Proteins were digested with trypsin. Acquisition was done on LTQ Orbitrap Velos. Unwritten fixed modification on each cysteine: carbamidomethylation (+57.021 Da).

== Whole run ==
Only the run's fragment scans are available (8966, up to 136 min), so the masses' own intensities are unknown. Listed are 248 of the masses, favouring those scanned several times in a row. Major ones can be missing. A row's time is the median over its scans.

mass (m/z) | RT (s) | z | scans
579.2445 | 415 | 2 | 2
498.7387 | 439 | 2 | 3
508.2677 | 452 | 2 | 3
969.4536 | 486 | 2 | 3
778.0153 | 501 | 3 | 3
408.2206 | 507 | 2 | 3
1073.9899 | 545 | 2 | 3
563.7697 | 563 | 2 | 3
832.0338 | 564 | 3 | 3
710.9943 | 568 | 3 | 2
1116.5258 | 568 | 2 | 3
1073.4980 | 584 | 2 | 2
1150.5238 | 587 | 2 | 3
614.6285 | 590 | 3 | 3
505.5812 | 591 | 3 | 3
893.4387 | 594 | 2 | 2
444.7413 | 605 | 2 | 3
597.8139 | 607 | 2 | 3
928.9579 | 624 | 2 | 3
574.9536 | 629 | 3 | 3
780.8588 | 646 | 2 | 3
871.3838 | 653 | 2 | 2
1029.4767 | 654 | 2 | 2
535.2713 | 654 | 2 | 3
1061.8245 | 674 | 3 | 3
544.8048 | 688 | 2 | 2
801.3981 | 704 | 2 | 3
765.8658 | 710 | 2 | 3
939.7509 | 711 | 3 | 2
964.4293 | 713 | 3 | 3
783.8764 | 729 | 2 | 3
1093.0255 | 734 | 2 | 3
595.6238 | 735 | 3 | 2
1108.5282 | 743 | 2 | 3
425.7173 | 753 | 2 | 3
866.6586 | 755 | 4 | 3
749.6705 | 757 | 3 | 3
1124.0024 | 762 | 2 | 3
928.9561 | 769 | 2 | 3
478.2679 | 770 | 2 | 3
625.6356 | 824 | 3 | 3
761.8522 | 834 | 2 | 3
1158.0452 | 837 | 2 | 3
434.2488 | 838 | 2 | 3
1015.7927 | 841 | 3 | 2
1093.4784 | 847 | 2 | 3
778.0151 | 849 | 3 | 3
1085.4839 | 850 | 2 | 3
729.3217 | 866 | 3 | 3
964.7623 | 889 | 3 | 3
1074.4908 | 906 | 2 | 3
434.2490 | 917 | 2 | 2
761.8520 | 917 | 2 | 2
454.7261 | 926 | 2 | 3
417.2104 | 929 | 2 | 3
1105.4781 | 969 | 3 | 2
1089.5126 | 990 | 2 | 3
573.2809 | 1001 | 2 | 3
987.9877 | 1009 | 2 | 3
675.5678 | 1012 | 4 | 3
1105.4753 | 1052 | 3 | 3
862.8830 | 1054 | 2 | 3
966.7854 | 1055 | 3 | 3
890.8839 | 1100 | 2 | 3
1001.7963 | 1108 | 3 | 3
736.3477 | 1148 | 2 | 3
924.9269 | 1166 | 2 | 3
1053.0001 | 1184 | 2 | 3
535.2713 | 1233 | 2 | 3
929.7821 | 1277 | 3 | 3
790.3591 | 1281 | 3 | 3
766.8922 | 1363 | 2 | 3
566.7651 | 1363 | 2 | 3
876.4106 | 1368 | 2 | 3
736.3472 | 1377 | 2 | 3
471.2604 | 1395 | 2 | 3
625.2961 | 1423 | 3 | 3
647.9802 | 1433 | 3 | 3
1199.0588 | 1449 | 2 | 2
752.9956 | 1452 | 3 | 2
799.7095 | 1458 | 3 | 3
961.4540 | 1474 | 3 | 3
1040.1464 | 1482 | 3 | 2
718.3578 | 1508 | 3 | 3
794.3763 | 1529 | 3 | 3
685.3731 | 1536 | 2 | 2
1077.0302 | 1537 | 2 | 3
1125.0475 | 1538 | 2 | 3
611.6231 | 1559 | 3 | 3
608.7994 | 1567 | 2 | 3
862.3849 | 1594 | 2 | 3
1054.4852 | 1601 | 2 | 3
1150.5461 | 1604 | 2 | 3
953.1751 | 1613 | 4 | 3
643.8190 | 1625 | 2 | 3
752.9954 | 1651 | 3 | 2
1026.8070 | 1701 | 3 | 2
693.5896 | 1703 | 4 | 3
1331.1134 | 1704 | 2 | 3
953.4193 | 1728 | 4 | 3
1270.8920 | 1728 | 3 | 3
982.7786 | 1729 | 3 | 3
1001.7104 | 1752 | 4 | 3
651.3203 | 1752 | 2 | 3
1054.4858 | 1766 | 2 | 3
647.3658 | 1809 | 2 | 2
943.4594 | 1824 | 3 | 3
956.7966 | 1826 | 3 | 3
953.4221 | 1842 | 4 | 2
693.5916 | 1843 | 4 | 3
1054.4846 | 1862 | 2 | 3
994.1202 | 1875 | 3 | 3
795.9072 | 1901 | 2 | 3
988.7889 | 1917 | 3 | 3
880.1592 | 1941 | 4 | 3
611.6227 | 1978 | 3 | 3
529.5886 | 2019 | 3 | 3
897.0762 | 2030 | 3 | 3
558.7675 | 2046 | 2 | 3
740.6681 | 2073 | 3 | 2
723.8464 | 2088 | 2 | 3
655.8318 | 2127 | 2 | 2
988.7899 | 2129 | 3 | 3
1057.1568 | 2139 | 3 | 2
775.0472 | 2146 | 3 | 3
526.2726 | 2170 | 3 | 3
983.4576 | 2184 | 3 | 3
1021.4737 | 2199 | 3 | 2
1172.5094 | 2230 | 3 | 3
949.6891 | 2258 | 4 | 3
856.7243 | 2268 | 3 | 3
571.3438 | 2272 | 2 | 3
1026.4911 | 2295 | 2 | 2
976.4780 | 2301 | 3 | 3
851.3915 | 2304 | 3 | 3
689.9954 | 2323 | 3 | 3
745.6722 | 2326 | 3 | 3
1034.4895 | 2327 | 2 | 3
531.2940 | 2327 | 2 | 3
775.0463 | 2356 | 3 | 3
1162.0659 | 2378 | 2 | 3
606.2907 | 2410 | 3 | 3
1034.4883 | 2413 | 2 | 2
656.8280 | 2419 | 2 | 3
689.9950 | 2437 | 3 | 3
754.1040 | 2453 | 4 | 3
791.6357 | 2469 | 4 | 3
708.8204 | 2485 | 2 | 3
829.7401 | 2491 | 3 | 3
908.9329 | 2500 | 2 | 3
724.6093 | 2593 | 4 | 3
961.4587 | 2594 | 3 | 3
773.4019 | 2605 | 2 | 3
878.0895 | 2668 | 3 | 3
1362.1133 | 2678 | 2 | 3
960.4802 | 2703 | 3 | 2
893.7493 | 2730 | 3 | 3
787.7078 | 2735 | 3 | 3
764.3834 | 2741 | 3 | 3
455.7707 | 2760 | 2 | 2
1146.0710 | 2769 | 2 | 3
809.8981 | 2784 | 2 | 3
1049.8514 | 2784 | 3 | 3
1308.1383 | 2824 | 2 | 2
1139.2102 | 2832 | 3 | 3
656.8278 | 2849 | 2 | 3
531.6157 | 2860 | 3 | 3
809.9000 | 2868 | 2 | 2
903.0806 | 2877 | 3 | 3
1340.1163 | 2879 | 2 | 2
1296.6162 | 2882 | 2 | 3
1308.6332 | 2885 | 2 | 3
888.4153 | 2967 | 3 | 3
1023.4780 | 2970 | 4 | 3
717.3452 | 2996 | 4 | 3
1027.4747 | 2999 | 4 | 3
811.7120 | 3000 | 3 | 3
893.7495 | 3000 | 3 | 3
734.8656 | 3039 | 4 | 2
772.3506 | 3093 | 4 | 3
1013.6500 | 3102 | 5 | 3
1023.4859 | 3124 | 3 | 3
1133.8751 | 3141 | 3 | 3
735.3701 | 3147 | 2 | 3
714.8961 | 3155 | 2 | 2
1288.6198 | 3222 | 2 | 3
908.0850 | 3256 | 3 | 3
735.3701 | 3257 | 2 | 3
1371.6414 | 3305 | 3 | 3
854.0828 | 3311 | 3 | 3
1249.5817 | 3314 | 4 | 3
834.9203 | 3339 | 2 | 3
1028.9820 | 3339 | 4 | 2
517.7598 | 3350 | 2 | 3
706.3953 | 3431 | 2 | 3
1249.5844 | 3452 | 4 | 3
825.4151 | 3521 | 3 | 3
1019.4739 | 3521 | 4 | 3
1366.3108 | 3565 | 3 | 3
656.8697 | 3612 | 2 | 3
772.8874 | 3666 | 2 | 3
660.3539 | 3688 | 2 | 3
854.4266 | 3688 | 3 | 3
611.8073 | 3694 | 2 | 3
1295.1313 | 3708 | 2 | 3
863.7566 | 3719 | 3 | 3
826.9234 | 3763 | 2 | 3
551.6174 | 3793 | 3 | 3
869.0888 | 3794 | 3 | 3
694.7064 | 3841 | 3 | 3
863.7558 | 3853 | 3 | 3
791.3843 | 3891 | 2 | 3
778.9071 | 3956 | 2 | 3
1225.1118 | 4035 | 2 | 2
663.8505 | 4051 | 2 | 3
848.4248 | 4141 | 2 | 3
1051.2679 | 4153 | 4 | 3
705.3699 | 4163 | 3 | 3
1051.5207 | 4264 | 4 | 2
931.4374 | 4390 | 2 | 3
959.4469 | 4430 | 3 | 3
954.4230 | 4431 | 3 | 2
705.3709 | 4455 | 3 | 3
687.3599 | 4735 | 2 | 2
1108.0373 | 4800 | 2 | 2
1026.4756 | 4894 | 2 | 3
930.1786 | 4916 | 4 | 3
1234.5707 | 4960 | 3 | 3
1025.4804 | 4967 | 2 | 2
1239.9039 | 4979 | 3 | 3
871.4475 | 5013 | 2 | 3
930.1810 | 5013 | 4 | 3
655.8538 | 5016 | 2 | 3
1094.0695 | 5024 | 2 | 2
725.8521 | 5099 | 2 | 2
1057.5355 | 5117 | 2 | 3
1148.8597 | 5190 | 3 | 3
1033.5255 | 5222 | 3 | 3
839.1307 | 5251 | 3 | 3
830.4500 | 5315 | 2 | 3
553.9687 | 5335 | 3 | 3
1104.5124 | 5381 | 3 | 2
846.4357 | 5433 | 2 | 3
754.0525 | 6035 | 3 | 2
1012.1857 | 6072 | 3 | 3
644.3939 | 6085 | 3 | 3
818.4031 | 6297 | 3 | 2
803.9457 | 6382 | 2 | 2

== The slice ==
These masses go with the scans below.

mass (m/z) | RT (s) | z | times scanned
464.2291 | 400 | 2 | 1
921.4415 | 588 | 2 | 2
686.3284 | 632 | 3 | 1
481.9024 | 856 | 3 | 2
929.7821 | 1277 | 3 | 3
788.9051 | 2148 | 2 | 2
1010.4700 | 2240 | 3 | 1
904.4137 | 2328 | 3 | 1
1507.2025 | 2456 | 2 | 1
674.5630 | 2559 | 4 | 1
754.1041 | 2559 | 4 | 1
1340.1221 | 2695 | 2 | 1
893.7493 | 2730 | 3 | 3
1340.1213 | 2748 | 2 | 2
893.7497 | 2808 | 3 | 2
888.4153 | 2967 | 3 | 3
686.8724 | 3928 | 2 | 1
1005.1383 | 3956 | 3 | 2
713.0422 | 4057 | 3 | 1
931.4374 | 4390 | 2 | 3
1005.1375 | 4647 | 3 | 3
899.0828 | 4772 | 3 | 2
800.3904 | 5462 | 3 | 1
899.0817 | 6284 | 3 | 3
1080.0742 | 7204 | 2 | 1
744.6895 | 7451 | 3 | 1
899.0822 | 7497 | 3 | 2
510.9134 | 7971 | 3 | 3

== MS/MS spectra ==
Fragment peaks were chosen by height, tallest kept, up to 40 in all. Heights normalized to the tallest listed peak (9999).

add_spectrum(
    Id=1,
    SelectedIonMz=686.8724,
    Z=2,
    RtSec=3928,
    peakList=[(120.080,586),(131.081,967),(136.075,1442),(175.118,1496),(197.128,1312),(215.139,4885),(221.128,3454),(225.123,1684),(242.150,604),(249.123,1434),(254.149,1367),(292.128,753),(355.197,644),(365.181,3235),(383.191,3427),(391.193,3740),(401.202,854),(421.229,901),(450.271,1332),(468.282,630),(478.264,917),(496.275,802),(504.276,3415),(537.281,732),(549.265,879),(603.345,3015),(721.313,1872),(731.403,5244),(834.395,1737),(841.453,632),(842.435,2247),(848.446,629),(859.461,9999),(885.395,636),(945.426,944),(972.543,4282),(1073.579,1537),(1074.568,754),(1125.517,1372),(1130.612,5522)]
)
Putative peptide: ELGTIQQVISER (prob. 99%)
Peak assignments: y1+ 175.118; y3+ 391.193; y4+ 504.276; y5+ 603.345; y6+ 731.403; y7+ 859.461; y8+ 972.543; y10+ 1130.612; b4+ 401.202; y7-H2O+ 841.453; y7-NH3+ 842.435; y7-H2O++ 421.229; y8-NH3++ 478.264; b2-H2O+ 225.123; b4-H2O+ 383.191; b5-H2O+ 496.275; a2+ 215.139; int IQ 242.150

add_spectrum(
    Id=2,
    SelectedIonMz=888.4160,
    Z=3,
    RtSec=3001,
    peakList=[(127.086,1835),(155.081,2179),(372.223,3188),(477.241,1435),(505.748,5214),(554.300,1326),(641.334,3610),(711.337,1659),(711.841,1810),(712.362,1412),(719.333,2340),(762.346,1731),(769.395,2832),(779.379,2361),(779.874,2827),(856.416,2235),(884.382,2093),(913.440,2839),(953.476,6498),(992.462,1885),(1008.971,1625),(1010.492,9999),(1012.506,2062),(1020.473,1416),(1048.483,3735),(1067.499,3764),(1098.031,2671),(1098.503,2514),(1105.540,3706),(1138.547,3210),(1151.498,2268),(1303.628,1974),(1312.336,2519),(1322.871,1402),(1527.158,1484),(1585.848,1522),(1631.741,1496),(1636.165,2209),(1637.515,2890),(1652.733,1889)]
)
Putative peptide: GFSGLQGPPGSP[+15.9949]GSPGEQGPSGASGPAGPR (prob. 15%); alternatively GFSGLQGPP[+15.9949]GSPGSPGEQGPSGASGPAGPR (prob. 15%); alternatively GFSGLQGPPGSPGSP[+15.9949]GEQGPSGASGPAGPR (prob. 10%)
Peak assignments under the best match: y6+ 554.300; y7+ 641.334; y8+ 712.362; y9+ 769.395; y10+ 856.416; y11+ 953.476; y11++ 477.241; y12+ 1010.492; y12++ 505.748; y13+ 1138.547; y16++ 711.337; y23++ 1008.971; y29++ 1303.628; b12+ 1098.503; int GP-CO 127.086; int GP 155.081; y16++ isotope 711.841

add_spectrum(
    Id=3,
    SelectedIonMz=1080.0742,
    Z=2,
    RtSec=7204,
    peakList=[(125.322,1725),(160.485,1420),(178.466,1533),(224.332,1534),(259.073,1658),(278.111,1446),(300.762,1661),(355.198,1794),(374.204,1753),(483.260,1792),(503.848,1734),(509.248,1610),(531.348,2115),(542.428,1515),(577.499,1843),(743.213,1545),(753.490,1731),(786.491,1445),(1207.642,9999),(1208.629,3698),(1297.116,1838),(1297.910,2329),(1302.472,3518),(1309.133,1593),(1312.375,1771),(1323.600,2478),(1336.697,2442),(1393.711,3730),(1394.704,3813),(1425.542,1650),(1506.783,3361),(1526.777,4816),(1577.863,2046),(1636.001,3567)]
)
Putative peptide: GLP[+15.9949]GIAGALGEP[+15.9949]GPLGISGPP[+15.9949]GAR (prob. 30%)
Peak assignments: y13+ 1207.642; y14+ 1336.697; y15+ 1393.711; y16+ 1506.783; int P[+15.9949]GIA 355.198; y15+ isotope 1394.704

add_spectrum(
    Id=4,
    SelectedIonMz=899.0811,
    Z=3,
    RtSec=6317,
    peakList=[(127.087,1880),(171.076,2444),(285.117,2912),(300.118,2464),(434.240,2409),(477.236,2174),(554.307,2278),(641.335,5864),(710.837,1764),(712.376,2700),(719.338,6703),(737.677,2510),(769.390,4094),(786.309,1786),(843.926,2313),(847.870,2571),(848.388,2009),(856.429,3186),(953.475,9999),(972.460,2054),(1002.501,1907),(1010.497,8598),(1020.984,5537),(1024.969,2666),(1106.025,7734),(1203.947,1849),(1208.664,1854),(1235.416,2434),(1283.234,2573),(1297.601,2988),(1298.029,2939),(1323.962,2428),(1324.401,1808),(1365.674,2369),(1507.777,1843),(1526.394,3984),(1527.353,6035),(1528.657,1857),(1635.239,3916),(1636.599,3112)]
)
Putative peptide: GFSGLQGPP[+15.9949]GSP[+15.9949]GSP[+15.9949]GEQGPSGASGPAGPR (prob. 35%)
Peak assignments: y6+ 554.307; y7+ 641.335; y8+ 712.376; y9+ 769.390; y10+ 856.429; y11+ 953.475; y11++ 477.236; y12+ 1010.497; y16++ 719.338; y23++ 1024.969; y16-NH3++ 710.837; int P[+15.9949]GE 300.118

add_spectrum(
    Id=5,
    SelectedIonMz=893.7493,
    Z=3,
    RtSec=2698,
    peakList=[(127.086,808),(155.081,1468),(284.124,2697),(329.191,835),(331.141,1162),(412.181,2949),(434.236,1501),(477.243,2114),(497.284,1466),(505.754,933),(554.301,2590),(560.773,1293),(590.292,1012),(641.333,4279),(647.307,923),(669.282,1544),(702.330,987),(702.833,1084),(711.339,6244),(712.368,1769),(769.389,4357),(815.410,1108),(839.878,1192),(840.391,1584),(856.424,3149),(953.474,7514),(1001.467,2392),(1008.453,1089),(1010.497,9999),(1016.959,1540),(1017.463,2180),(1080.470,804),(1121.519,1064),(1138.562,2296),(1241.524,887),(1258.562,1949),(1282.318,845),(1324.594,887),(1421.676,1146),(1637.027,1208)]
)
Putative peptide: GFSGLQGPP[+15.9949]GSP[+15.9949]GSPGEQGPSGASGPAGPR (prob. 35%)
Peak assignments: y3+ 329.191; y5+ 497.284; y6+ 554.301; y7+ 641.333; y8+ 712.368; y9+ 769.389; y10+ 856.424; y11+ 953.474; y11++ 477.243; y12+ 1010.497; y12++ 505.754; y13+ 1138.562; y16+ 1421.676; y16++ 711.339; y19++ 839.878; y23++ 1016.959; b6+ 590.292; b7+ 647.307; b11+ 1001.467; b14+ 1258.562; y13-NH3+ 1121.519; y13-H2O++ 560.773; y16-H2O++ 702.330; y16-NH3++ 702.833; y23-NH3++ 1008.453; b4-H2O+ 331.141; b9-NH3+ 840.391; b14-NH3+ 1241.524; int GP-CO 127.086; int GP 155.081; int PGE 284.124; int PGEQ 412.181; y23++ isotope 1017.463

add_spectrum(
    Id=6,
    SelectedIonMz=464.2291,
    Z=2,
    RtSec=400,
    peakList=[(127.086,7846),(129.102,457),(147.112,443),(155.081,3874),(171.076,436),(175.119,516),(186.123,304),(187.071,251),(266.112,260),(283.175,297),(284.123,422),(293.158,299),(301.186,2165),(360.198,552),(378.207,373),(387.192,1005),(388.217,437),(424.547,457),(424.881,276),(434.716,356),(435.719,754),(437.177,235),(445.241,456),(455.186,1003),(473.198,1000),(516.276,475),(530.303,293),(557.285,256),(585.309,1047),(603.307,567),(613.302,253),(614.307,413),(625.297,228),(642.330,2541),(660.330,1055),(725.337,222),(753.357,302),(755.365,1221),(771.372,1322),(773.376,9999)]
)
Putative peptide: GPP[+15.9949]GSAGSPGK (prob. 90%)
Peak assignments: y1+ 147.112; y3+ 301.186; y4+ 388.217; y5+ 445.241; y6+ 516.276; y7+ 603.307; y8+ 660.330; y9+ 773.376; y9++ 387.192; y10++ 435.719; b2+ 155.081; y1-H2O+ 129.102; y2-H2O+ 186.123; y3-H2O+ 283.175; y9-H2O+ 755.365; a2+ 127.086; int P[+15.9949]G 171.076; int P[+15.9949]GSAGS 473.198

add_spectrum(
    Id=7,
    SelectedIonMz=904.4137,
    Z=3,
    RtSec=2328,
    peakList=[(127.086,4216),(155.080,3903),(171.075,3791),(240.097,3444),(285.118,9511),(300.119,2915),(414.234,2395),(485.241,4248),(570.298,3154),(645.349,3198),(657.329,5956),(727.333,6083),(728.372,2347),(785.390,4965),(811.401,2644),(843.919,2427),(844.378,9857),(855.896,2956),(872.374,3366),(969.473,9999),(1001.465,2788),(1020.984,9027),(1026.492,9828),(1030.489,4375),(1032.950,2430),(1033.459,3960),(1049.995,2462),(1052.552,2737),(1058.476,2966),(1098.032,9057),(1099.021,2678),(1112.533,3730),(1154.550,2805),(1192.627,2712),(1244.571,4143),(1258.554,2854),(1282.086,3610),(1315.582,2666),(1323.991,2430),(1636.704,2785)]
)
Putative peptide: GFSGLQGPP[+15.9949]GSP[+15.9949]GSP[+15.9949]GEQGPSGASGP[+15.9949]AGPR (prob. 20%); alternatively GFSGLQGPP[+15.9949]GSP[+15.9949]GSP[+15.9949]GEQGPSGASGPAGP[+15.9949]R (prob. 20%)
Peak assignments under the best match: y6+ 570.298; y7+ 657.329; y8+ 728.372; y9+ 785.390; y11+ 969.473; y11++ 485.241; y12+ 1026.492; y13+ 1154.550; y16++ 727.333; y23++ 1032.950; b11+ 1001.465; b14+ 1258.554; int P[+15.9949]GE 300.119; y23++ isotope 1033.459

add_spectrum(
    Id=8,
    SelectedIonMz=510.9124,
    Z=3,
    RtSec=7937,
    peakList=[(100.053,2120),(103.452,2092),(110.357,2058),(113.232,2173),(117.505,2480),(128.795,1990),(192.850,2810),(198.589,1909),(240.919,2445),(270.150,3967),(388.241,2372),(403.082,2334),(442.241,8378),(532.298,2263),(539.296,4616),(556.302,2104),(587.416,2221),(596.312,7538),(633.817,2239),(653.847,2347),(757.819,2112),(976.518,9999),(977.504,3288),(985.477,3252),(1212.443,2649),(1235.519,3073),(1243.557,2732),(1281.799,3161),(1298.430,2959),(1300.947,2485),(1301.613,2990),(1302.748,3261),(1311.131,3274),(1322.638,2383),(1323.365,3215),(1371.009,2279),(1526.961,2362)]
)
Putative peptide: DGTSGHP[+15.9949]GPIGPP[+15.9949]GPR (prob. 35%)
Peak assignments: y4+ 442.241; y5+ 539.296; y5++ 270.150; y6+ 596.312; y10+ 976.518

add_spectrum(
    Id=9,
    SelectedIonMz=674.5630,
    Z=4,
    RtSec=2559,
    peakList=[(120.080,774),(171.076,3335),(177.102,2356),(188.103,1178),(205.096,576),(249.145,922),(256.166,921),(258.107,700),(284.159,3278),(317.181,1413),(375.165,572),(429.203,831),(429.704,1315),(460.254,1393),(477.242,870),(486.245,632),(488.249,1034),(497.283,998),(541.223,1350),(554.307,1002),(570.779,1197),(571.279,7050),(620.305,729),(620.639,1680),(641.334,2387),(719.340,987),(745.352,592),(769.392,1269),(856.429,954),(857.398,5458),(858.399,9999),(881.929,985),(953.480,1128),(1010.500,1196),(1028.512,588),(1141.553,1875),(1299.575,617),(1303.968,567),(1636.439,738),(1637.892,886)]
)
Putative peptide: GFSGLQGPP[+15.9949]GSP[+15.9949]GSP[+15.9949]GEQGPSGASGPAGPR (prob. 35%)
Peak assignments: y5+ 497.283; y5++ 249.145; y6+ 554.307; y7+ 641.334; y9+ 769.392; y10+ 856.429; y11+ 953.480; y11++ 477.242; y12+ 1010.500; y16++ 719.340; b2+ 205.096; a2+ 177.102; int P[+15.9949]GS 258.107; imm F 120.080

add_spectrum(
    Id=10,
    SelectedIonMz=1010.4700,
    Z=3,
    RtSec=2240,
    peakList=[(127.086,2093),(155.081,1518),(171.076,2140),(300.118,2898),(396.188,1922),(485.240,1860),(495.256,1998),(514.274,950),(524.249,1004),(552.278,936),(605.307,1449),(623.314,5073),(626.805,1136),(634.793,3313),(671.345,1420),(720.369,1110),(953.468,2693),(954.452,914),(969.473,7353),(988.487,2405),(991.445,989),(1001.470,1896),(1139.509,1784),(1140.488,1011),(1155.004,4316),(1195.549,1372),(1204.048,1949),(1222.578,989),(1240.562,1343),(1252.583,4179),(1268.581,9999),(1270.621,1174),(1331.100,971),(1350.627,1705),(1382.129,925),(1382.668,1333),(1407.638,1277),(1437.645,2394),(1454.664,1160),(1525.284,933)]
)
Putative peptide: GPP[+15.9949]GAVGAP[+15.9949]GPQGFQGPAGEP[+15.9949]GEP[+15.9949]GQTGP[+15.9949]AGPR (prob. 15%); alternatively GPP[+15.9949]GAVGAP[+15.9949]GPQGFQGPAGEP[+15.9949]GEP[+15.9949]GQTGPAGP[+15.9949]R (prob. 15%)
Peak assignments under the best match: y7+ 671.345; y10+ 969.473; y10++ 485.240; y13+ 1268.581; y13++ 634.793; y15+ 1454.664; y25++ 1204.048; b2+ 155.081; b5+ 396.188; b6+ 495.256; b7+ 552.278; b8+ 623.314; b14+ 1222.578; b15+ 1350.627; y25-NH3++ 1195.549; b8-H2O+ 605.307; b12-NH3+ 1001.470; a2+ 127.086; int P[+15.9949]G 171.076; int GEP[+15.9949] 300.118

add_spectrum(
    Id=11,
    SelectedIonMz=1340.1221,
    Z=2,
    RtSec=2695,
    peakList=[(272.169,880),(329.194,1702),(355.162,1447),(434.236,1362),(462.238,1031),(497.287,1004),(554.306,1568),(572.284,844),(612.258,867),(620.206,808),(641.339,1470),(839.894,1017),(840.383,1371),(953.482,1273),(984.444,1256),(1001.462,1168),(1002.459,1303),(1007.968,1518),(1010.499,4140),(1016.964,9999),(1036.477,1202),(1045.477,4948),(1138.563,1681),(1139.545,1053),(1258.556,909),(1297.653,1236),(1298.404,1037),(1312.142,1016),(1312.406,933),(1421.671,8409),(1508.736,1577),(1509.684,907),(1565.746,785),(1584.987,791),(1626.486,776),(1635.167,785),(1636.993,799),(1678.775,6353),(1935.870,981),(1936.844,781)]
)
Putative peptide: GFSGLQGPP[+15.9949]GSP[+15.9949]GSPGEQGPSGASGPAGPR (prob. 70%)
Peak assignments: y2+ 272.169; y3+ 329.194; y5+ 497.287; y6+ 554.306; y7+ 641.339; y11+ 953.482; y12+ 1010.499; y13+ 1138.563; y16+ 1421.671; y17+ 1508.736; y18+ 1565.746; y19+ 1678.775; y19++ 839.894; y22+ 1935.870; y23++ 1016.964; y24++ 1045.477; b5+ 462.238; b11+ 1001.462; b14+ 1258.556; y23-H2O++ 1007.968; y24-H2O++ 1036.477; b6-H2O+ 572.284; b9-NH3+ 840.383; b11-NH3+ 984.444; int PP[+15.9949]GS 355.162; b11+ isotope 1002.459

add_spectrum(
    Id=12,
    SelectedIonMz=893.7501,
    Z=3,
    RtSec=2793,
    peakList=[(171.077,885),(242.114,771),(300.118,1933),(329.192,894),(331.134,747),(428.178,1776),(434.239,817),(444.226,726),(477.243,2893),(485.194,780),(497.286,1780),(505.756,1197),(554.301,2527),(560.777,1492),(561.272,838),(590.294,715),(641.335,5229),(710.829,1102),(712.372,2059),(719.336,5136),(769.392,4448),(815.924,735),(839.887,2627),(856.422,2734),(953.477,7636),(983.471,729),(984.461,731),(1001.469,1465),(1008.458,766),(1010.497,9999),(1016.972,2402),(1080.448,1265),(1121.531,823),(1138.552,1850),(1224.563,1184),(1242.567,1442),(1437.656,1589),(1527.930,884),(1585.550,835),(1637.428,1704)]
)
Putative peptide: GFSGLQGPP[+15.9949]GSPGSP[+15.9949]GEQGPSGASGPAGPR (prob. 35%)
Peak assignments: y3+ 329.192; y5+ 497.286; y6+ 554.301; y7+ 641.335; y8+ 712.372; y9+ 769.392; y10+ 856.422; y11+ 953.477; y11++ 477.243; y12+ 1010.497; y12++ 505.756; y13+ 1138.552; y16+ 1437.656; y16++ 719.336; y19++ 839.887; y23++ 1016.972; b6+ 590.294; b11+ 1001.469; b14+ 1242.567; y13-NH3+ 1121.531; y13-H2O++ 560.777; y13-NH3++ 561.272; y16-NH3++ 710.829; y23-NH3++ 1008.458; b4-H2O+ 331.134; b5-H2O+ 444.226; b11-H2O+ 983.471; b14-H2O+ 1224.563; int P[+15.9949]G 171.077; int GSP 242.114; int P[+15.9949]GE 300.118; int P[+15.9949]GEQ 428.178; int P[+15.9949]GEQG 485.194

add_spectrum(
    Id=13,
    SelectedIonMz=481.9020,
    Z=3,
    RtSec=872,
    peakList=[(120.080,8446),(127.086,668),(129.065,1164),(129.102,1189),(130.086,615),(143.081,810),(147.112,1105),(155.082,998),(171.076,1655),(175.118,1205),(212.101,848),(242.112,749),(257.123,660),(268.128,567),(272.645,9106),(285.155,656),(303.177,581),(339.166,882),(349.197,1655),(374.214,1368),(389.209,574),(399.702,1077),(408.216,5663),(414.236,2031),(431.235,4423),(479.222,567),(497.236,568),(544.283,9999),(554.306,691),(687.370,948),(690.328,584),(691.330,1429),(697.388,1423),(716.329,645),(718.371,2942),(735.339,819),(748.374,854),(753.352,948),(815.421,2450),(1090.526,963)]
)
Putative peptide: GAAGPP[+15.9949]GATGFP[+15.9949]GAAGR (prob. 70%)
Peak assignments: y1+ 175.118; y3+ 303.177; y4+ 374.214; y5+ 431.235; y6+ 544.283; y6++ 272.645; y8+ 748.374; y12+ 1090.526; b2+ 129.065; b4+ 257.123; b10+ 753.352; b10-H2O+ 735.339; int GP-CO 127.086; int AA 143.081; int GP 155.082; int P[+15.9949]G 171.076; int P[+15.9949]GA 242.112; int GPP[+15.9949] 268.128; int AGPP[+15.9949] 339.166; int PP[+15.9949]GATG 497.236; imm F 120.080

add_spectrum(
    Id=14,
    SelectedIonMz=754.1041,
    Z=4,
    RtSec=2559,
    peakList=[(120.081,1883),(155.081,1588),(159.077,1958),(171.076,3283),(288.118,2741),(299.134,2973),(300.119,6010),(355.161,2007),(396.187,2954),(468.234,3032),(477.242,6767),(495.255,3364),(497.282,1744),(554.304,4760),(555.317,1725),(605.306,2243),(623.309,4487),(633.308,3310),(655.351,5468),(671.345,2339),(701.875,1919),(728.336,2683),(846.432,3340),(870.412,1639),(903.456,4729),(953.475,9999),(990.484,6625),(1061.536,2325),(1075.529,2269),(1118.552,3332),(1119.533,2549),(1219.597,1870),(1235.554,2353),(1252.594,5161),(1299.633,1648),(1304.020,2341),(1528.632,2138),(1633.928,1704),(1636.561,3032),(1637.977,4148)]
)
Putative peptide: GPP[+15.9949]GAVGAP[+15.9949]GPQGFQGPAGEP[+15.9949]GEP[+15.9949]GQTGPAGPR (prob. 35%)
Peak assignments: y5+ 497.282; y6+ 554.304; y7+ 655.351; y10+ 953.475; y10++ 477.242; y13+ 1252.594; b2+ 155.081; b5+ 396.187; b6+ 495.255; b8+ 623.309; y10-H2O++ 468.234; y13-NH3+ 1235.554; b8-H2O+ 605.306; int TG 159.077; int P[+15.9949]G 171.076; int P[+15.9949]GQ 299.134; int GEP[+15.9949] 300.119; int PAGE 355.161; imm F 120.081

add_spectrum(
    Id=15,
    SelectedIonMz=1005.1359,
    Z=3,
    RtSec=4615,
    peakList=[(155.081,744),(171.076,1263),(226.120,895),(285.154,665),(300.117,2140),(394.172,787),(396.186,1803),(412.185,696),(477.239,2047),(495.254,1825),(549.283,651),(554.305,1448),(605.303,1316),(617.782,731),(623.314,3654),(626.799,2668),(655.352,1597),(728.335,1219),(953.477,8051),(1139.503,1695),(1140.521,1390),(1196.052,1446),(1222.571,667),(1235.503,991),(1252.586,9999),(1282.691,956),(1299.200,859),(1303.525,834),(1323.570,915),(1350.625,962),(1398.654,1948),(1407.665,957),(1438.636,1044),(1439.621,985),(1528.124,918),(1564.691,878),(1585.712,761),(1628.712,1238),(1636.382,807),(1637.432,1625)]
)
Putative peptide: GPP[+15.9949]GAVGAP[+15.9949]GPQGFQGPAGEP[+15.9949]GEP[+15.9949]GQTGPAGPR (prob. 35%)
Peak assignments: y6+ 554.305; y7+ 655.352; y10+ 953.477; y10++ 477.239; y13+ 1252.586; y13++ 626.799; y15+ 1438.636; y25++ 1196.052; b2+ 155.081; b5+ 396.186; b6+ 495.254; b8+ 623.314; b14+ 1222.571; b15+ 1350.625; b16+ 1407.665; b8-H2O+ 605.303; int P[+15.9949]G 171.076; int PQ 226.120; int GAVG 285.154; int GEP[+15.9949] 300.117

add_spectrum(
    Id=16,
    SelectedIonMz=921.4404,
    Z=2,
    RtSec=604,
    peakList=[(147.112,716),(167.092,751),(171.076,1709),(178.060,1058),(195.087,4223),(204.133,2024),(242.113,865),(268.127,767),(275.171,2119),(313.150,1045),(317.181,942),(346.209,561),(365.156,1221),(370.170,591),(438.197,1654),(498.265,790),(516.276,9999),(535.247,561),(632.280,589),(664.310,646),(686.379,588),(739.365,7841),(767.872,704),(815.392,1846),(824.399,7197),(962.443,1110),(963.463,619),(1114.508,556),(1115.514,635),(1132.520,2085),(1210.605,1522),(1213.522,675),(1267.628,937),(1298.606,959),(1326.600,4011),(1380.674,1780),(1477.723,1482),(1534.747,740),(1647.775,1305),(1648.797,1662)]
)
Putative peptide: GHP[+15.9949]GPP[+15.9949]GPP[+15.9949]GEQGLP[+15.9949]GAAGK (prob. 70%)
Peak assignments: y1+ 147.112; y2+ 204.133; y3+ 275.171; y4+ 346.209; y6+ 516.276; y8+ 686.379; y13+ 1210.605; y14+ 1267.628; y15+ 1380.674; y16+ 1477.723; y16++ 739.365; y17+ 1534.747; y17++ 767.872; y18+ 1647.775; y18++ 824.399; b2+ 195.087; b4+ 365.156; b7+ 632.280; b13+ 1213.522; b14+ 1326.600; y18-H2O++ 815.392; a2+ 167.092; a14+ 1298.606; int P[+15.9949]G 171.076; int P[+15.9949]GA 242.113; int P[+15.9949]GP 268.127; int P[+15.9949]GAA 313.150; int P[+15.9949]GAAG 370.170; int P[+15.9949]GPP[+15.9949]G 438.197; int P[+15.9949]GPP[+15.9949]GP 535.247

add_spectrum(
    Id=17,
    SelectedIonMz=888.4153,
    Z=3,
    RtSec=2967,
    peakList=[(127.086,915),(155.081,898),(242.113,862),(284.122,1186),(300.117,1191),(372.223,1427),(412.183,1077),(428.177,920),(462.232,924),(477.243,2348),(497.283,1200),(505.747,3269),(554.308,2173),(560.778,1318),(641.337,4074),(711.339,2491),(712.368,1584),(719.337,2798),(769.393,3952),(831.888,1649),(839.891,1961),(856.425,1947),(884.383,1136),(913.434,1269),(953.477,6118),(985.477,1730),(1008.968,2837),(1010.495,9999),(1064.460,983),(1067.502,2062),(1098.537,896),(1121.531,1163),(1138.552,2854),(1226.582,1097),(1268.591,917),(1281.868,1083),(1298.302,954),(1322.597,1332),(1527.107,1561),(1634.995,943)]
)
Putative peptide: GFSGLQGPPGSPGSP[+15.9949]GEQGPSGASGPAGPR (prob. 25%); alternatively GFSGLQGPPGSP[+15.9949]GSPGEQGPSGASGPAGPR (prob. 15%)
Peak assignments under the best match: y5+ 497.283; y6+ 554.308; y7+ 641.337; y8+ 712.368; y9+ 769.393; y10+ 856.425; y11+ 953.477; y11++ 477.243; y12+ 1010.495; y12++ 505.747; y13+ 1138.552; y16++ 719.337; y19++ 839.891; y23++ 1008.968; b5+ 462.232; b11+ 985.477; b14+ 1226.582; y13-H2O++ 560.778; b13-H2O+ 1121.531; b15-NH3+ 1322.597; int GP-CO 127.086; int GP 155.081; int PGS 242.113; int P[+15.9949]GE 300.117; int EQGP 412.183; int P[+15.9949]GEQ 428.177

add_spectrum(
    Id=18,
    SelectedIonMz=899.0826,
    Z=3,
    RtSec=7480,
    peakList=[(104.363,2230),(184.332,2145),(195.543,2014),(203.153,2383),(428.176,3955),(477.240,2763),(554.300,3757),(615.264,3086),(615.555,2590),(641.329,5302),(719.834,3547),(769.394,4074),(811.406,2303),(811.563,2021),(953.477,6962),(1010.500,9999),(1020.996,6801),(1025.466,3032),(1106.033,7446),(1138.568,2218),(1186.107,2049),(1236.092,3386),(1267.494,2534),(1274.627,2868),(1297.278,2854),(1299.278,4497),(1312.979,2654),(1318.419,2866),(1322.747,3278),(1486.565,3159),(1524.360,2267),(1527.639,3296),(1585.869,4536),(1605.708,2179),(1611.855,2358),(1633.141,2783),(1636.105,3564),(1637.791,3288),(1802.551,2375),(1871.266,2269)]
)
Putative peptide: GFSGLQGPP[+15.9949]GSP[+15.9949]GSP[+15.9949]GEQGPSGASGPAGPR (prob. 30%)
Peak assignments: y6+ 554.300; y7+ 641.329; y9+ 769.394; y11+ 953.477; y11++ 477.240; y12+ 1010.500; y13+ 1138.568; int P[+15.9949]GEQ 428.176

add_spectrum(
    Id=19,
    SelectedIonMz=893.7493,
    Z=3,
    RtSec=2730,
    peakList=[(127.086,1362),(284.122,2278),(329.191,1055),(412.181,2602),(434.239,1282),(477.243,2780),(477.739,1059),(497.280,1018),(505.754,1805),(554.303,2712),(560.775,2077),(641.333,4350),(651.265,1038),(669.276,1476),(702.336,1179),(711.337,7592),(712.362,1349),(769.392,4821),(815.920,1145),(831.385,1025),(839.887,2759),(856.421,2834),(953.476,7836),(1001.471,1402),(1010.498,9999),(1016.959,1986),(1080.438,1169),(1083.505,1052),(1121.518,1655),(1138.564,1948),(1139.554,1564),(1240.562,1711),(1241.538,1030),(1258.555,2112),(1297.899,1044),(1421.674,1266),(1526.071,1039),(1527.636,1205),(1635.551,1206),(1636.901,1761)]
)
Putative peptide: GFSGLQGPP[+15.9949]GSP[+15.9949]GSPGEQGPSGASGPAGPR (prob. 35%)
Peak assignments: y3+ 329.191; y5+ 497.280; y6+ 554.303; y7+ 641.333; y8+ 712.362; y9+ 769.392; y10+ 856.421; y11+ 953.476; y11++ 477.243; y12+ 1010.498; y12++ 505.754; y13+ 1138.564; y16+ 1421.674; y16++ 711.337; y19++ 839.887; y23++ 1016.959; b11+ 1001.471; b14+ 1258.555; y13-NH3+ 1121.518; y13-H2O++ 560.775; y16-H2O++ 702.336; y19-NH3++ 831.385; b14-H2O+ 1240.562; b14-NH3+ 1241.538; int PGE 284.122; int PGEQ 412.181

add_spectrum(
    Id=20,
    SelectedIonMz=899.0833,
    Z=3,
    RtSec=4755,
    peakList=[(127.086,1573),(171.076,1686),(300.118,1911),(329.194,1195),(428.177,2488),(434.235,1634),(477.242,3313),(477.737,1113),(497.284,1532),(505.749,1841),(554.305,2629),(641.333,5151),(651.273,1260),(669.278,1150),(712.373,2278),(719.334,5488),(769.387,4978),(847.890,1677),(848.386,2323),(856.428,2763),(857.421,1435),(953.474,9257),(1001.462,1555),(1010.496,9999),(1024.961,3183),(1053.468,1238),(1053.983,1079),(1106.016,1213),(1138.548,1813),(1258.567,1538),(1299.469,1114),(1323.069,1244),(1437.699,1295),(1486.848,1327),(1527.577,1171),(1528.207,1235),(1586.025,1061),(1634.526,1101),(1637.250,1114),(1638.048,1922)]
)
Putative peptide: GFSGLQGPP[+15.9949]GSP[+15.9949]GSP[+15.9949]GEQGPSGASGPAGPR (prob. 65%)
Peak assignments: y3+ 329.194; y5+ 497.284; y6+ 554.305; y7+ 641.333; y8+ 712.373; y9+ 769.387; y10+ 856.428; y11+ 953.474; y11++ 477.242; y12+ 1010.496; y12++ 505.749; y13+ 1138.548; y16+ 1437.699; y16++ 719.334; y19++ 847.890; y23++ 1024.961; y24++ 1053.468; b9+ 857.421; b11+ 1001.462; b14+ 1258.567; int P[+15.9949]G 171.076; int P[+15.9949]GE 300.118; int P[+15.9949]GEQ 428.177; y19++ isotope 848.386

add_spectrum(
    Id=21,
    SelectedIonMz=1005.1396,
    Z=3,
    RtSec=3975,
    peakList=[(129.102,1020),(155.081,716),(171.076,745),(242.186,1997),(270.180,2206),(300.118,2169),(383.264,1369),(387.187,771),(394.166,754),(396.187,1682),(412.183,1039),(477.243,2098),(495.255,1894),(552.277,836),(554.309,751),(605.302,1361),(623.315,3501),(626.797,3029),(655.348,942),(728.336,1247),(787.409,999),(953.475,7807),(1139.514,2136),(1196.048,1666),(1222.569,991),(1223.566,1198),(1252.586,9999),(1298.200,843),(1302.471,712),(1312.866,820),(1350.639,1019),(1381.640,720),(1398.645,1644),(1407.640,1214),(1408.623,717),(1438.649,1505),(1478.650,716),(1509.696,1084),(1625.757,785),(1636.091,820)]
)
Putative peptide: GPP[+15.9949]GAVGAP[+15.9949]GPQGFQGPAGEP[+15.9949]GEP[+15.9949]GQTGPAGPR (prob. 65%); alternatively GP[+15.9949]PGAVGAP[+15.9949]GPQGFQGPAGEP[+15.9949]GEP[+15.9949]GQTGPAGPR (prob. 5%)
Peak assignments under the best match: y6+ 554.309; y7+ 655.348; y10+ 953.475; y10++ 477.243; y13+ 1252.586; y13++ 626.797; y14+ 1381.640; y15+ 1438.649; y16+ 1509.696; y24++ 1139.514; y25++ 1196.048; b2+ 155.081; b5+ 396.187; b6+ 495.255; b7+ 552.277; b8+ 623.315; b14+ 1222.569; b15+ 1350.639; b8-H2O+ 605.302; int P[+15.9949]G 171.076; int GEP[+15.9949] 300.118; b14+ isotope 1223.566

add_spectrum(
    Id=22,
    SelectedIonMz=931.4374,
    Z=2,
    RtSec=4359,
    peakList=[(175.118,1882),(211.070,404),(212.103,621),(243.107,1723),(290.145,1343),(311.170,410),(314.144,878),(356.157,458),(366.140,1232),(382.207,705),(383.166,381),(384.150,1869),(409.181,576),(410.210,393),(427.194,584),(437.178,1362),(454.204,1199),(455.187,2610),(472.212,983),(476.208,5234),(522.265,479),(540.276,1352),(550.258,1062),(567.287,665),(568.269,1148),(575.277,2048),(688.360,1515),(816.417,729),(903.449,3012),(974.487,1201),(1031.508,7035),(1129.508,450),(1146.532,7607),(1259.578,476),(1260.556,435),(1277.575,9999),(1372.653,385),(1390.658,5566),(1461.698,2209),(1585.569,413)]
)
Putative peptide: GTAGNALMDGASQLVGEN[+0.9840]R (prob. 99%)
Peak assignments: y1+ 175.118; y2+ 290.145; y4+ 476.208; y5+ 575.277; y6+ 688.360; y7+ 816.417; y8+ 903.449; y9+ 974.487; y10+ 1031.508; y11+ 1146.532; y12+ 1277.575; y13+ 1390.658; y14+ 1461.698; b6+ 472.212; y11-NH3+ 1129.508; y12-NH3+ 1260.556; y13-H2O+ 1372.653; b3-H2O+ 212.103; b5-H2O+ 383.166; b5-NH3+ 384.150; b6-H2O+ 454.204; b6-NH3+ 455.187; b7-H2O+ 567.287; b7-NH3+ 568.269; int AGN 243.107; int AGNA 314.144

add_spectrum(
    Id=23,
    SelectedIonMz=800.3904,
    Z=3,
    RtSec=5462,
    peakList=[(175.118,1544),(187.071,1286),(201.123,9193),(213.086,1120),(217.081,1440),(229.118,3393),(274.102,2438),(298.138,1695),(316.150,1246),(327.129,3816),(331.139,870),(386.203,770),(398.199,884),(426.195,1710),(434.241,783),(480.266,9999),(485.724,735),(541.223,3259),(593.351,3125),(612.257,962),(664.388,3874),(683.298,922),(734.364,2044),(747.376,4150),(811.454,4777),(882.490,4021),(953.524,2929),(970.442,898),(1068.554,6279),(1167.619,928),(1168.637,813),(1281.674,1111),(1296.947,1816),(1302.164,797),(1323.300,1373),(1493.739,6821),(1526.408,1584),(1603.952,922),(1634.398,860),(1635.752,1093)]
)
Putative peptide: N[+0.9840]ISEGFSGIPDNVDAAFALPAHR (prob. 95%)
Peak assignments: y1+ 175.118; y4+ 480.266; y5+ 593.351; y6+ 664.388; y7+ 811.454; y8+ 882.490; y9+ 953.524; y10+ 1068.554; y11+ 1167.619; y12+ 1281.674; y14+ 1493.739; y14++ 747.376; b2+ 229.118; b3+ 316.150; b3-H2O+ 298.138; a2+ 201.123; int EG 187.071; int PD 213.086; int SE 217.081; int SEG 274.102; int PDN 327.129; int PDNV 426.195; int PDNVD 541.223; int PDNVDA 612.257

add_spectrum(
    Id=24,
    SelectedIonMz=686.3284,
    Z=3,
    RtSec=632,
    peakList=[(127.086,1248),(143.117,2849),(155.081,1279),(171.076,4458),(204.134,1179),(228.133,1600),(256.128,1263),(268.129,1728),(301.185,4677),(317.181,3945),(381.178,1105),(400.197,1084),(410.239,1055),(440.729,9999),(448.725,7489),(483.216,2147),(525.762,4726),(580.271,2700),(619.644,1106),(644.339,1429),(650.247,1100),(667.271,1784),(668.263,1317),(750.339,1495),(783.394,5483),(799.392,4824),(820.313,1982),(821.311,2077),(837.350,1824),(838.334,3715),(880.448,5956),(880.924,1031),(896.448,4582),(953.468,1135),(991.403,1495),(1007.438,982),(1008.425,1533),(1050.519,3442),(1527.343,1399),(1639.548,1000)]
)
Putative peptide: GLP[+15.9949]GPP[+15.9949]GNNGNPGPP[+15.9949]GPSGAP[+15.9949]GK (prob. 25%)
Peak assignments: y2+ 204.134; y3+ 317.181; y9+ 799.392; y9++ 400.197; y10+ 896.448; y10++ 448.725; y11+ 953.468; y12+ 1050.519; y12++ 525.762; a2+ 143.117; int P[+15.9949]GP 268.129; int P[+15.9949]GPP[+15.9949] 381.178; int P[+15.9949]GPSGA 483.216

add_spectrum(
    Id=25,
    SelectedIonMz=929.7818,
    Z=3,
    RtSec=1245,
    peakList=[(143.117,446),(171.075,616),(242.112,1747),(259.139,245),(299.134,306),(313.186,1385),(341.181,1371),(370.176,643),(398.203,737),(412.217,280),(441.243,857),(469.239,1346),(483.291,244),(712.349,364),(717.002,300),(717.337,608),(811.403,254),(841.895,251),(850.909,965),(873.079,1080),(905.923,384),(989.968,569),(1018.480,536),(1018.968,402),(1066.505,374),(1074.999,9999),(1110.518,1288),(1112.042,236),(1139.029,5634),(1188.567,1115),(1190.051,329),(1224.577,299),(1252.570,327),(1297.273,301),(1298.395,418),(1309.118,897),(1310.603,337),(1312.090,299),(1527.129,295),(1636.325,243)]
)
Putative peptide: GIP[+15.9949]GAVGAP[+15.9949]GPAGASGDRGEAGAAGP[+15.9949]SGPAGPR (prob. 15%); alternatively GIP[+15.9949]GAVGAP[+15.9949]GPAGASGDRGEAGAAGPSGP[+15.9949]AGPR (prob. 15%); alternatively GIP[+15.9949]GAVGAP[+15.9949]GPAGASGDRGEAGAAGPSGPAGP[+15.9949]R (prob. 15%)
Peak assignments under the best match: y9+ 811.403; y16++ 712.349; y19++ 841.895; y21++ 905.923; y23++ 989.968; y24++ 1018.480; y25++ 1074.999; y26++ 1110.518; y27++ 1139.029; y28++ 1188.567; y31++ 1309.118; y31+++ 873.079; b4+ 341.181; b5+ 412.217; a2+ 143.117; a4+ 313.186; int P[+15.9949]G 171.075; int P[+15.9949]GA 242.112; int GAP[+15.9949]G 299.134; int P[+15.9949]GAVG 398.203; int P[+15.9949]GAVGA 469.239

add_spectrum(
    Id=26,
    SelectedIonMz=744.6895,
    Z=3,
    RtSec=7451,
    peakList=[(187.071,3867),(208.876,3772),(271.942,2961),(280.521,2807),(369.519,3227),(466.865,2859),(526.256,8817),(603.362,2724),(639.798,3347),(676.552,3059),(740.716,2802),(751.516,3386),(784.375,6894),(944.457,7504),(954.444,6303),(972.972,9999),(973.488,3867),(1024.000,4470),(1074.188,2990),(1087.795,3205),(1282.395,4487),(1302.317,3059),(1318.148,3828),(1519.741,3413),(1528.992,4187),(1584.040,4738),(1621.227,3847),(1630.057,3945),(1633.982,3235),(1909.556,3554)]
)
Putative peptide: GETGPAGRP[+15.9949]GEVGPP[+15.9949]GPP[+15.9949]GP[+15.9949]AGEK (prob. 15%); alternatively GETGPAGRP[+15.9949]GEVGPP[+15.9949]GP[+15.9949]P[+15.9949]GPAGEK (prob. 15%)
Peak assignments under the best match: y8+ 784.375; y10+ 954.444; y11++ 526.256; y20++ 944.457; y21++ 972.972; b2+ 187.071; b14++ 639.798

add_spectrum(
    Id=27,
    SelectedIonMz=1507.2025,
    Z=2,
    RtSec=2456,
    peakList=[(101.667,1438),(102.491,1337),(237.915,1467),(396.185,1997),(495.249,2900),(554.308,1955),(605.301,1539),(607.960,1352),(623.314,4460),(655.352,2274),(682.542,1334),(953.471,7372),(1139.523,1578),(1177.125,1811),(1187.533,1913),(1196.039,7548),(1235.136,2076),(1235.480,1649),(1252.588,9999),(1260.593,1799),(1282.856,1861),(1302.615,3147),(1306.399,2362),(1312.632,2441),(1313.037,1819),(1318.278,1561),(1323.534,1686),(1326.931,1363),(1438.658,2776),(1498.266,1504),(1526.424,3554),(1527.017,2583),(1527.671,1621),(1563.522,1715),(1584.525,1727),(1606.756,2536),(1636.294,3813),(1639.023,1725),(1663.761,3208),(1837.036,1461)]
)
Putative peptide: GPP[+15.9949]GAVGAP[+15.9949]GPQGFQGPAGEP[+15.9949]GEP[+15.9949]GQTGPAGPR (prob. 35%)
Peak assignments: y6+ 554.308; y7+ 655.352; y10+ 953.471; y12+ 1139.523; y13+ 1252.588; y15+ 1438.658; y17+ 1606.756; y18+ 1663.761; y25++ 1196.039; b5+ 396.185; b6+ 495.249; b8+ 623.314; y25-NH3++ 1187.533; b8-H2O+ 605.301

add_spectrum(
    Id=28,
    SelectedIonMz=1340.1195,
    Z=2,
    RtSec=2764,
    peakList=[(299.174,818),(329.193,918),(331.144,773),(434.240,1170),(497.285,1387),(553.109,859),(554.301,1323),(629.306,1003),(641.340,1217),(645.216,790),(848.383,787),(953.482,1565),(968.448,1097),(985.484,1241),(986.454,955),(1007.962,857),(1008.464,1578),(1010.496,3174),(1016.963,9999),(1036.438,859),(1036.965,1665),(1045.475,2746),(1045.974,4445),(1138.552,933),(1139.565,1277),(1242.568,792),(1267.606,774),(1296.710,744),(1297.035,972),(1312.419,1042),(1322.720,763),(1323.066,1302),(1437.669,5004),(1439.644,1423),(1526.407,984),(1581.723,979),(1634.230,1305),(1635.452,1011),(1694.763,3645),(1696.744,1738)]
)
Putative peptide: GFSGLQGPPGSP[+15.9949]GSP[+15.9949]GEQGPSGASGPAGPR (prob. 40%)
Peak assignments: y3+ 329.193; y5+ 497.285; y6+ 554.301; y7+ 641.340; y11+ 953.482; y12+ 1010.496; y13+ 1138.552; y14+ 1267.606; y16+ 1437.669; y18+ 1581.723; y19+ 1694.763; y22++ 968.448; y23++ 1016.963; y24++ 1045.475; b11+ 985.484; b14+ 1242.568; y23-H2O++ 1007.962; y23-NH3++ 1008.464; y24-NH3++ 1036.965; b4-H2O+ 331.144; b7-H2O+ 629.306; y24++ isotope 1045.974; y13+ isotope 1139.565

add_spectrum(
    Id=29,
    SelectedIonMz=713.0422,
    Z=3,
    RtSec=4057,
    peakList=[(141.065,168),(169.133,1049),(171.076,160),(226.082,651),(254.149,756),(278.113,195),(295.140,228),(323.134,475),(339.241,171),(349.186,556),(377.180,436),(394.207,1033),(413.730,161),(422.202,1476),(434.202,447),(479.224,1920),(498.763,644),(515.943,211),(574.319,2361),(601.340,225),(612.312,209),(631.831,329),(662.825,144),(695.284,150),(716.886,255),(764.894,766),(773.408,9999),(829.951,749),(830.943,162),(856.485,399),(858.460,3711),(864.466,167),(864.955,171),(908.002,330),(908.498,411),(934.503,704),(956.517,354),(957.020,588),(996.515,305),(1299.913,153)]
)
Putative peptide: no reliable match

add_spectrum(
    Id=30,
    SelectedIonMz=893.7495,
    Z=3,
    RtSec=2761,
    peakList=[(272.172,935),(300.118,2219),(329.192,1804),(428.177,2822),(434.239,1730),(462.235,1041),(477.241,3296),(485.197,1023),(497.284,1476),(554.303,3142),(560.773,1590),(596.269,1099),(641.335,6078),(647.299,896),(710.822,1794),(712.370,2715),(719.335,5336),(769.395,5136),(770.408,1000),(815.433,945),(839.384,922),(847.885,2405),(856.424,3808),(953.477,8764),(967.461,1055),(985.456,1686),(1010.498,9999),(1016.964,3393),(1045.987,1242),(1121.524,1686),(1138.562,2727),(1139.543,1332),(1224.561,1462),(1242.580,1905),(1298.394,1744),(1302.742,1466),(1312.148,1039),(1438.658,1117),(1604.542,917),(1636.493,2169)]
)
Putative peptide: GFSGLQGPPGSP[+15.9949]GSP[+15.9949]GEQGPSGASGPAGPR (prob. 70%)
Peak assignments: y2+ 272.172; y3+ 329.192; y5+ 497.284; y6+ 554.303; y7+ 641.335; y8+ 712.370; y9+ 769.395; y10+ 856.424; y11+ 953.477; y11++ 477.241; y12+ 1010.498; y13+ 1138.562; y16++ 719.335; y19++ 847.885; y23++ 1016.964; b5+ 462.235; b11+ 985.456; b14+ 1242.580; y10-NH3+ 839.384; y13-NH3+ 1121.524; y13-H2O++ 560.773; y16-NH3++ 710.822; b11-H2O+ 967.461; b14-H2O+ 1224.561; a5+ 434.239; int P[+15.9949]GE 300.118; int P[+15.9949]GEQ 428.177; int P[+15.9949]GEQG 485.197

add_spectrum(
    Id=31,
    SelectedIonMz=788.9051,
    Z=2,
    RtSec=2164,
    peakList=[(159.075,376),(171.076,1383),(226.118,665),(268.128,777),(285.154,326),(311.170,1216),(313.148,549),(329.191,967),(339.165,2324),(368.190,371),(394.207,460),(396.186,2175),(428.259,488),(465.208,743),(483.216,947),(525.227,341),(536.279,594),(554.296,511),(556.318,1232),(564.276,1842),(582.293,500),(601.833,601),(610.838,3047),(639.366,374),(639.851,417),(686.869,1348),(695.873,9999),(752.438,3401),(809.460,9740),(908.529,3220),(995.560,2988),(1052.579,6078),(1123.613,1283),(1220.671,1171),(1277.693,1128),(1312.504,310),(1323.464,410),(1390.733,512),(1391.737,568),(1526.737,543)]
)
Putative peptide: GEP[+15.9949]GPAGSVGPVGAVGPR (prob. 90%)
Peak assignments: y3+ 329.191; y4+ 428.259; y6+ 556.318; y8+ 752.438; y9+ 809.460; y10+ 908.529; y11+ 995.560; y12+ 1052.579; y13+ 1123.613; y14+ 1220.671; y14++ 610.838; y15+ 1277.693; y16+ 1390.733; y16++ 695.873; b6+ 525.227; y14-H2O++ 601.833; y16-H2O++ 686.869; a2+ 159.075; int P[+15.9949]G 171.076; int GPA 226.118; int P[+15.9949]GP 268.128; int GAVG 285.154; int GPVG 311.170; int PAGS 313.148; int P[+15.9949]GPA 339.165; int P[+15.9949]GPAG 396.186; int P[+15.9949]GPAGS 483.216; y16+ isotope 1391.737

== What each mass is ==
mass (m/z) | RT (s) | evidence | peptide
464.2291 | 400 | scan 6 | GPP[+15.9949]GSAGSPGK
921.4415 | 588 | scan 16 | GHP[+15.9949]GPP[+15.9949]GPP[+15.9949]GEQGLP[+15.9949]GAAGK (uncertain)
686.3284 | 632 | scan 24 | GLP[+15.9949]GPP[+15.9949]GNNGNPGPP[+15.9949]GPSGAP[+15.9949]GK (only a guess)
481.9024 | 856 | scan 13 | GAAGPP[+15.9949]GATGFP[+15.9949]GAAGR (uncertain)
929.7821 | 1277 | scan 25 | GIP[+15.9949]GAVGAP[+15.9949]GPAGASGDRGEAGAAGP[+15.9949]SGPAGPR (only a guess)
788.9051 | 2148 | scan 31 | GEP[+15.9949]GPAGSVGPVGAVGPR
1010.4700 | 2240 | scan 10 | GPP[+15.9949]GAVGAP[+15.9949]GPQGFQGPAGEP[+15.9949]GEP[+15.9949]GQTGP[+15.9949]AGPR (only a guess)
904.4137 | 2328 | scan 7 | GFSGLQGPP[+15.9949]GSP[+15.9949]GSP[+15.9949]GEQGPSGASGP[+15.9949]AGPR (only a guess)
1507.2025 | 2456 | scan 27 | GPP[+15.9949]GAVGAP[+15.9949]GPQGFQGPAGEP[+15.9949]GEP[+15.9949]GQTGPAGPR (only a guess)
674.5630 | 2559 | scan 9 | GFSGLQGPP[+15.9949]GSP[+15.9949]GSP[+15.9949]GEQGPSGASGPAGPR (only a guess)
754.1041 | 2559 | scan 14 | GPP[+15.9949]GAVGAP[+15.9949]GPQGFQGPAGEP[+15.9949]GEP[+15.9949]GQTGPAGPR (only a guess)
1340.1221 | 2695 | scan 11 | GFSGLQGPP[+15.9949]GSP[+15.9949]GSPGEQGPSGASGPAGPR (uncertain)
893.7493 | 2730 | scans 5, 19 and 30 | GFSGLQGPPGSP[+15.9949]GSP[+15.9949]GEQGPSGASGPAGPR (uncertain)
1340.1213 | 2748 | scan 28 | GFSGLQGPPGSP[+15.9949]GSP[+15.9949]GEQGPSGASGPAGPR (only a guess)
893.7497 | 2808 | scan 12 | GFSGLQGPP[+15.9949]GSPGSP[+15.9949]GEQGPSGASGPAGPR (only a guess)
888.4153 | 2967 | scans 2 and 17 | GFSGLQGPPGSPGSP[+15.9949]GEQGPSGASGPAGPR (only a guess)
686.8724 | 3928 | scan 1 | ELGTIQQVISER
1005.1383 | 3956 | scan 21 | GPP[+15.9949]GAVGAP[+15.9949]GPQGFQGPAGEP[+15.9949]GEP[+15.9949]GQTGPAGPR (uncertain)
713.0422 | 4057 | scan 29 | unassigned
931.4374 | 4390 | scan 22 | GTAGNALMDGASQLVGEN[+0.9840]R
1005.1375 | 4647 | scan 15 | GPP[+15.9949]GAVGAP[+15.9949]GPQGFQGPAGEP[+15.9949]GEP[+15.9949]GQTGPAGPR (only a guess)
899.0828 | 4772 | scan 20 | GFSGLQGPP[+15.9949]GSP[+15.9949]GSP[+15.9949]GEQGPSGASGPAGPR (uncertain)
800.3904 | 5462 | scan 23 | N[+0.9840]ISEGFSGIPDNVDAAFALPAHR
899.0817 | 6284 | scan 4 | GFSGLQGPP[+15.9949]GSP[+15.9949]GSP[+15.9949]GEQGPSGASGPAGPR (only a guess)
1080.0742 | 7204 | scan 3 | GLP[+15.9949]GIAGALGEP[+15.9949]GPLGISGPP[+15.9949]GAR (only a guess)
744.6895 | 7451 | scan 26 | GETGPAGRP[+15.9949]GEVGPP[+15.9949]GPP[+15.9949]GP[+15.9949]AGEK (only a guess)
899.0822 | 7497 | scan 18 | GFSGLQGPP[+15.9949]GSP[+15.9949]GSP[+15.9949]GEQGPSGASGPAGPR (only a guess)
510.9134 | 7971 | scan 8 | DGTSGHP[+15.9949]GPIGPP[+15.9949]GPR (only a guess)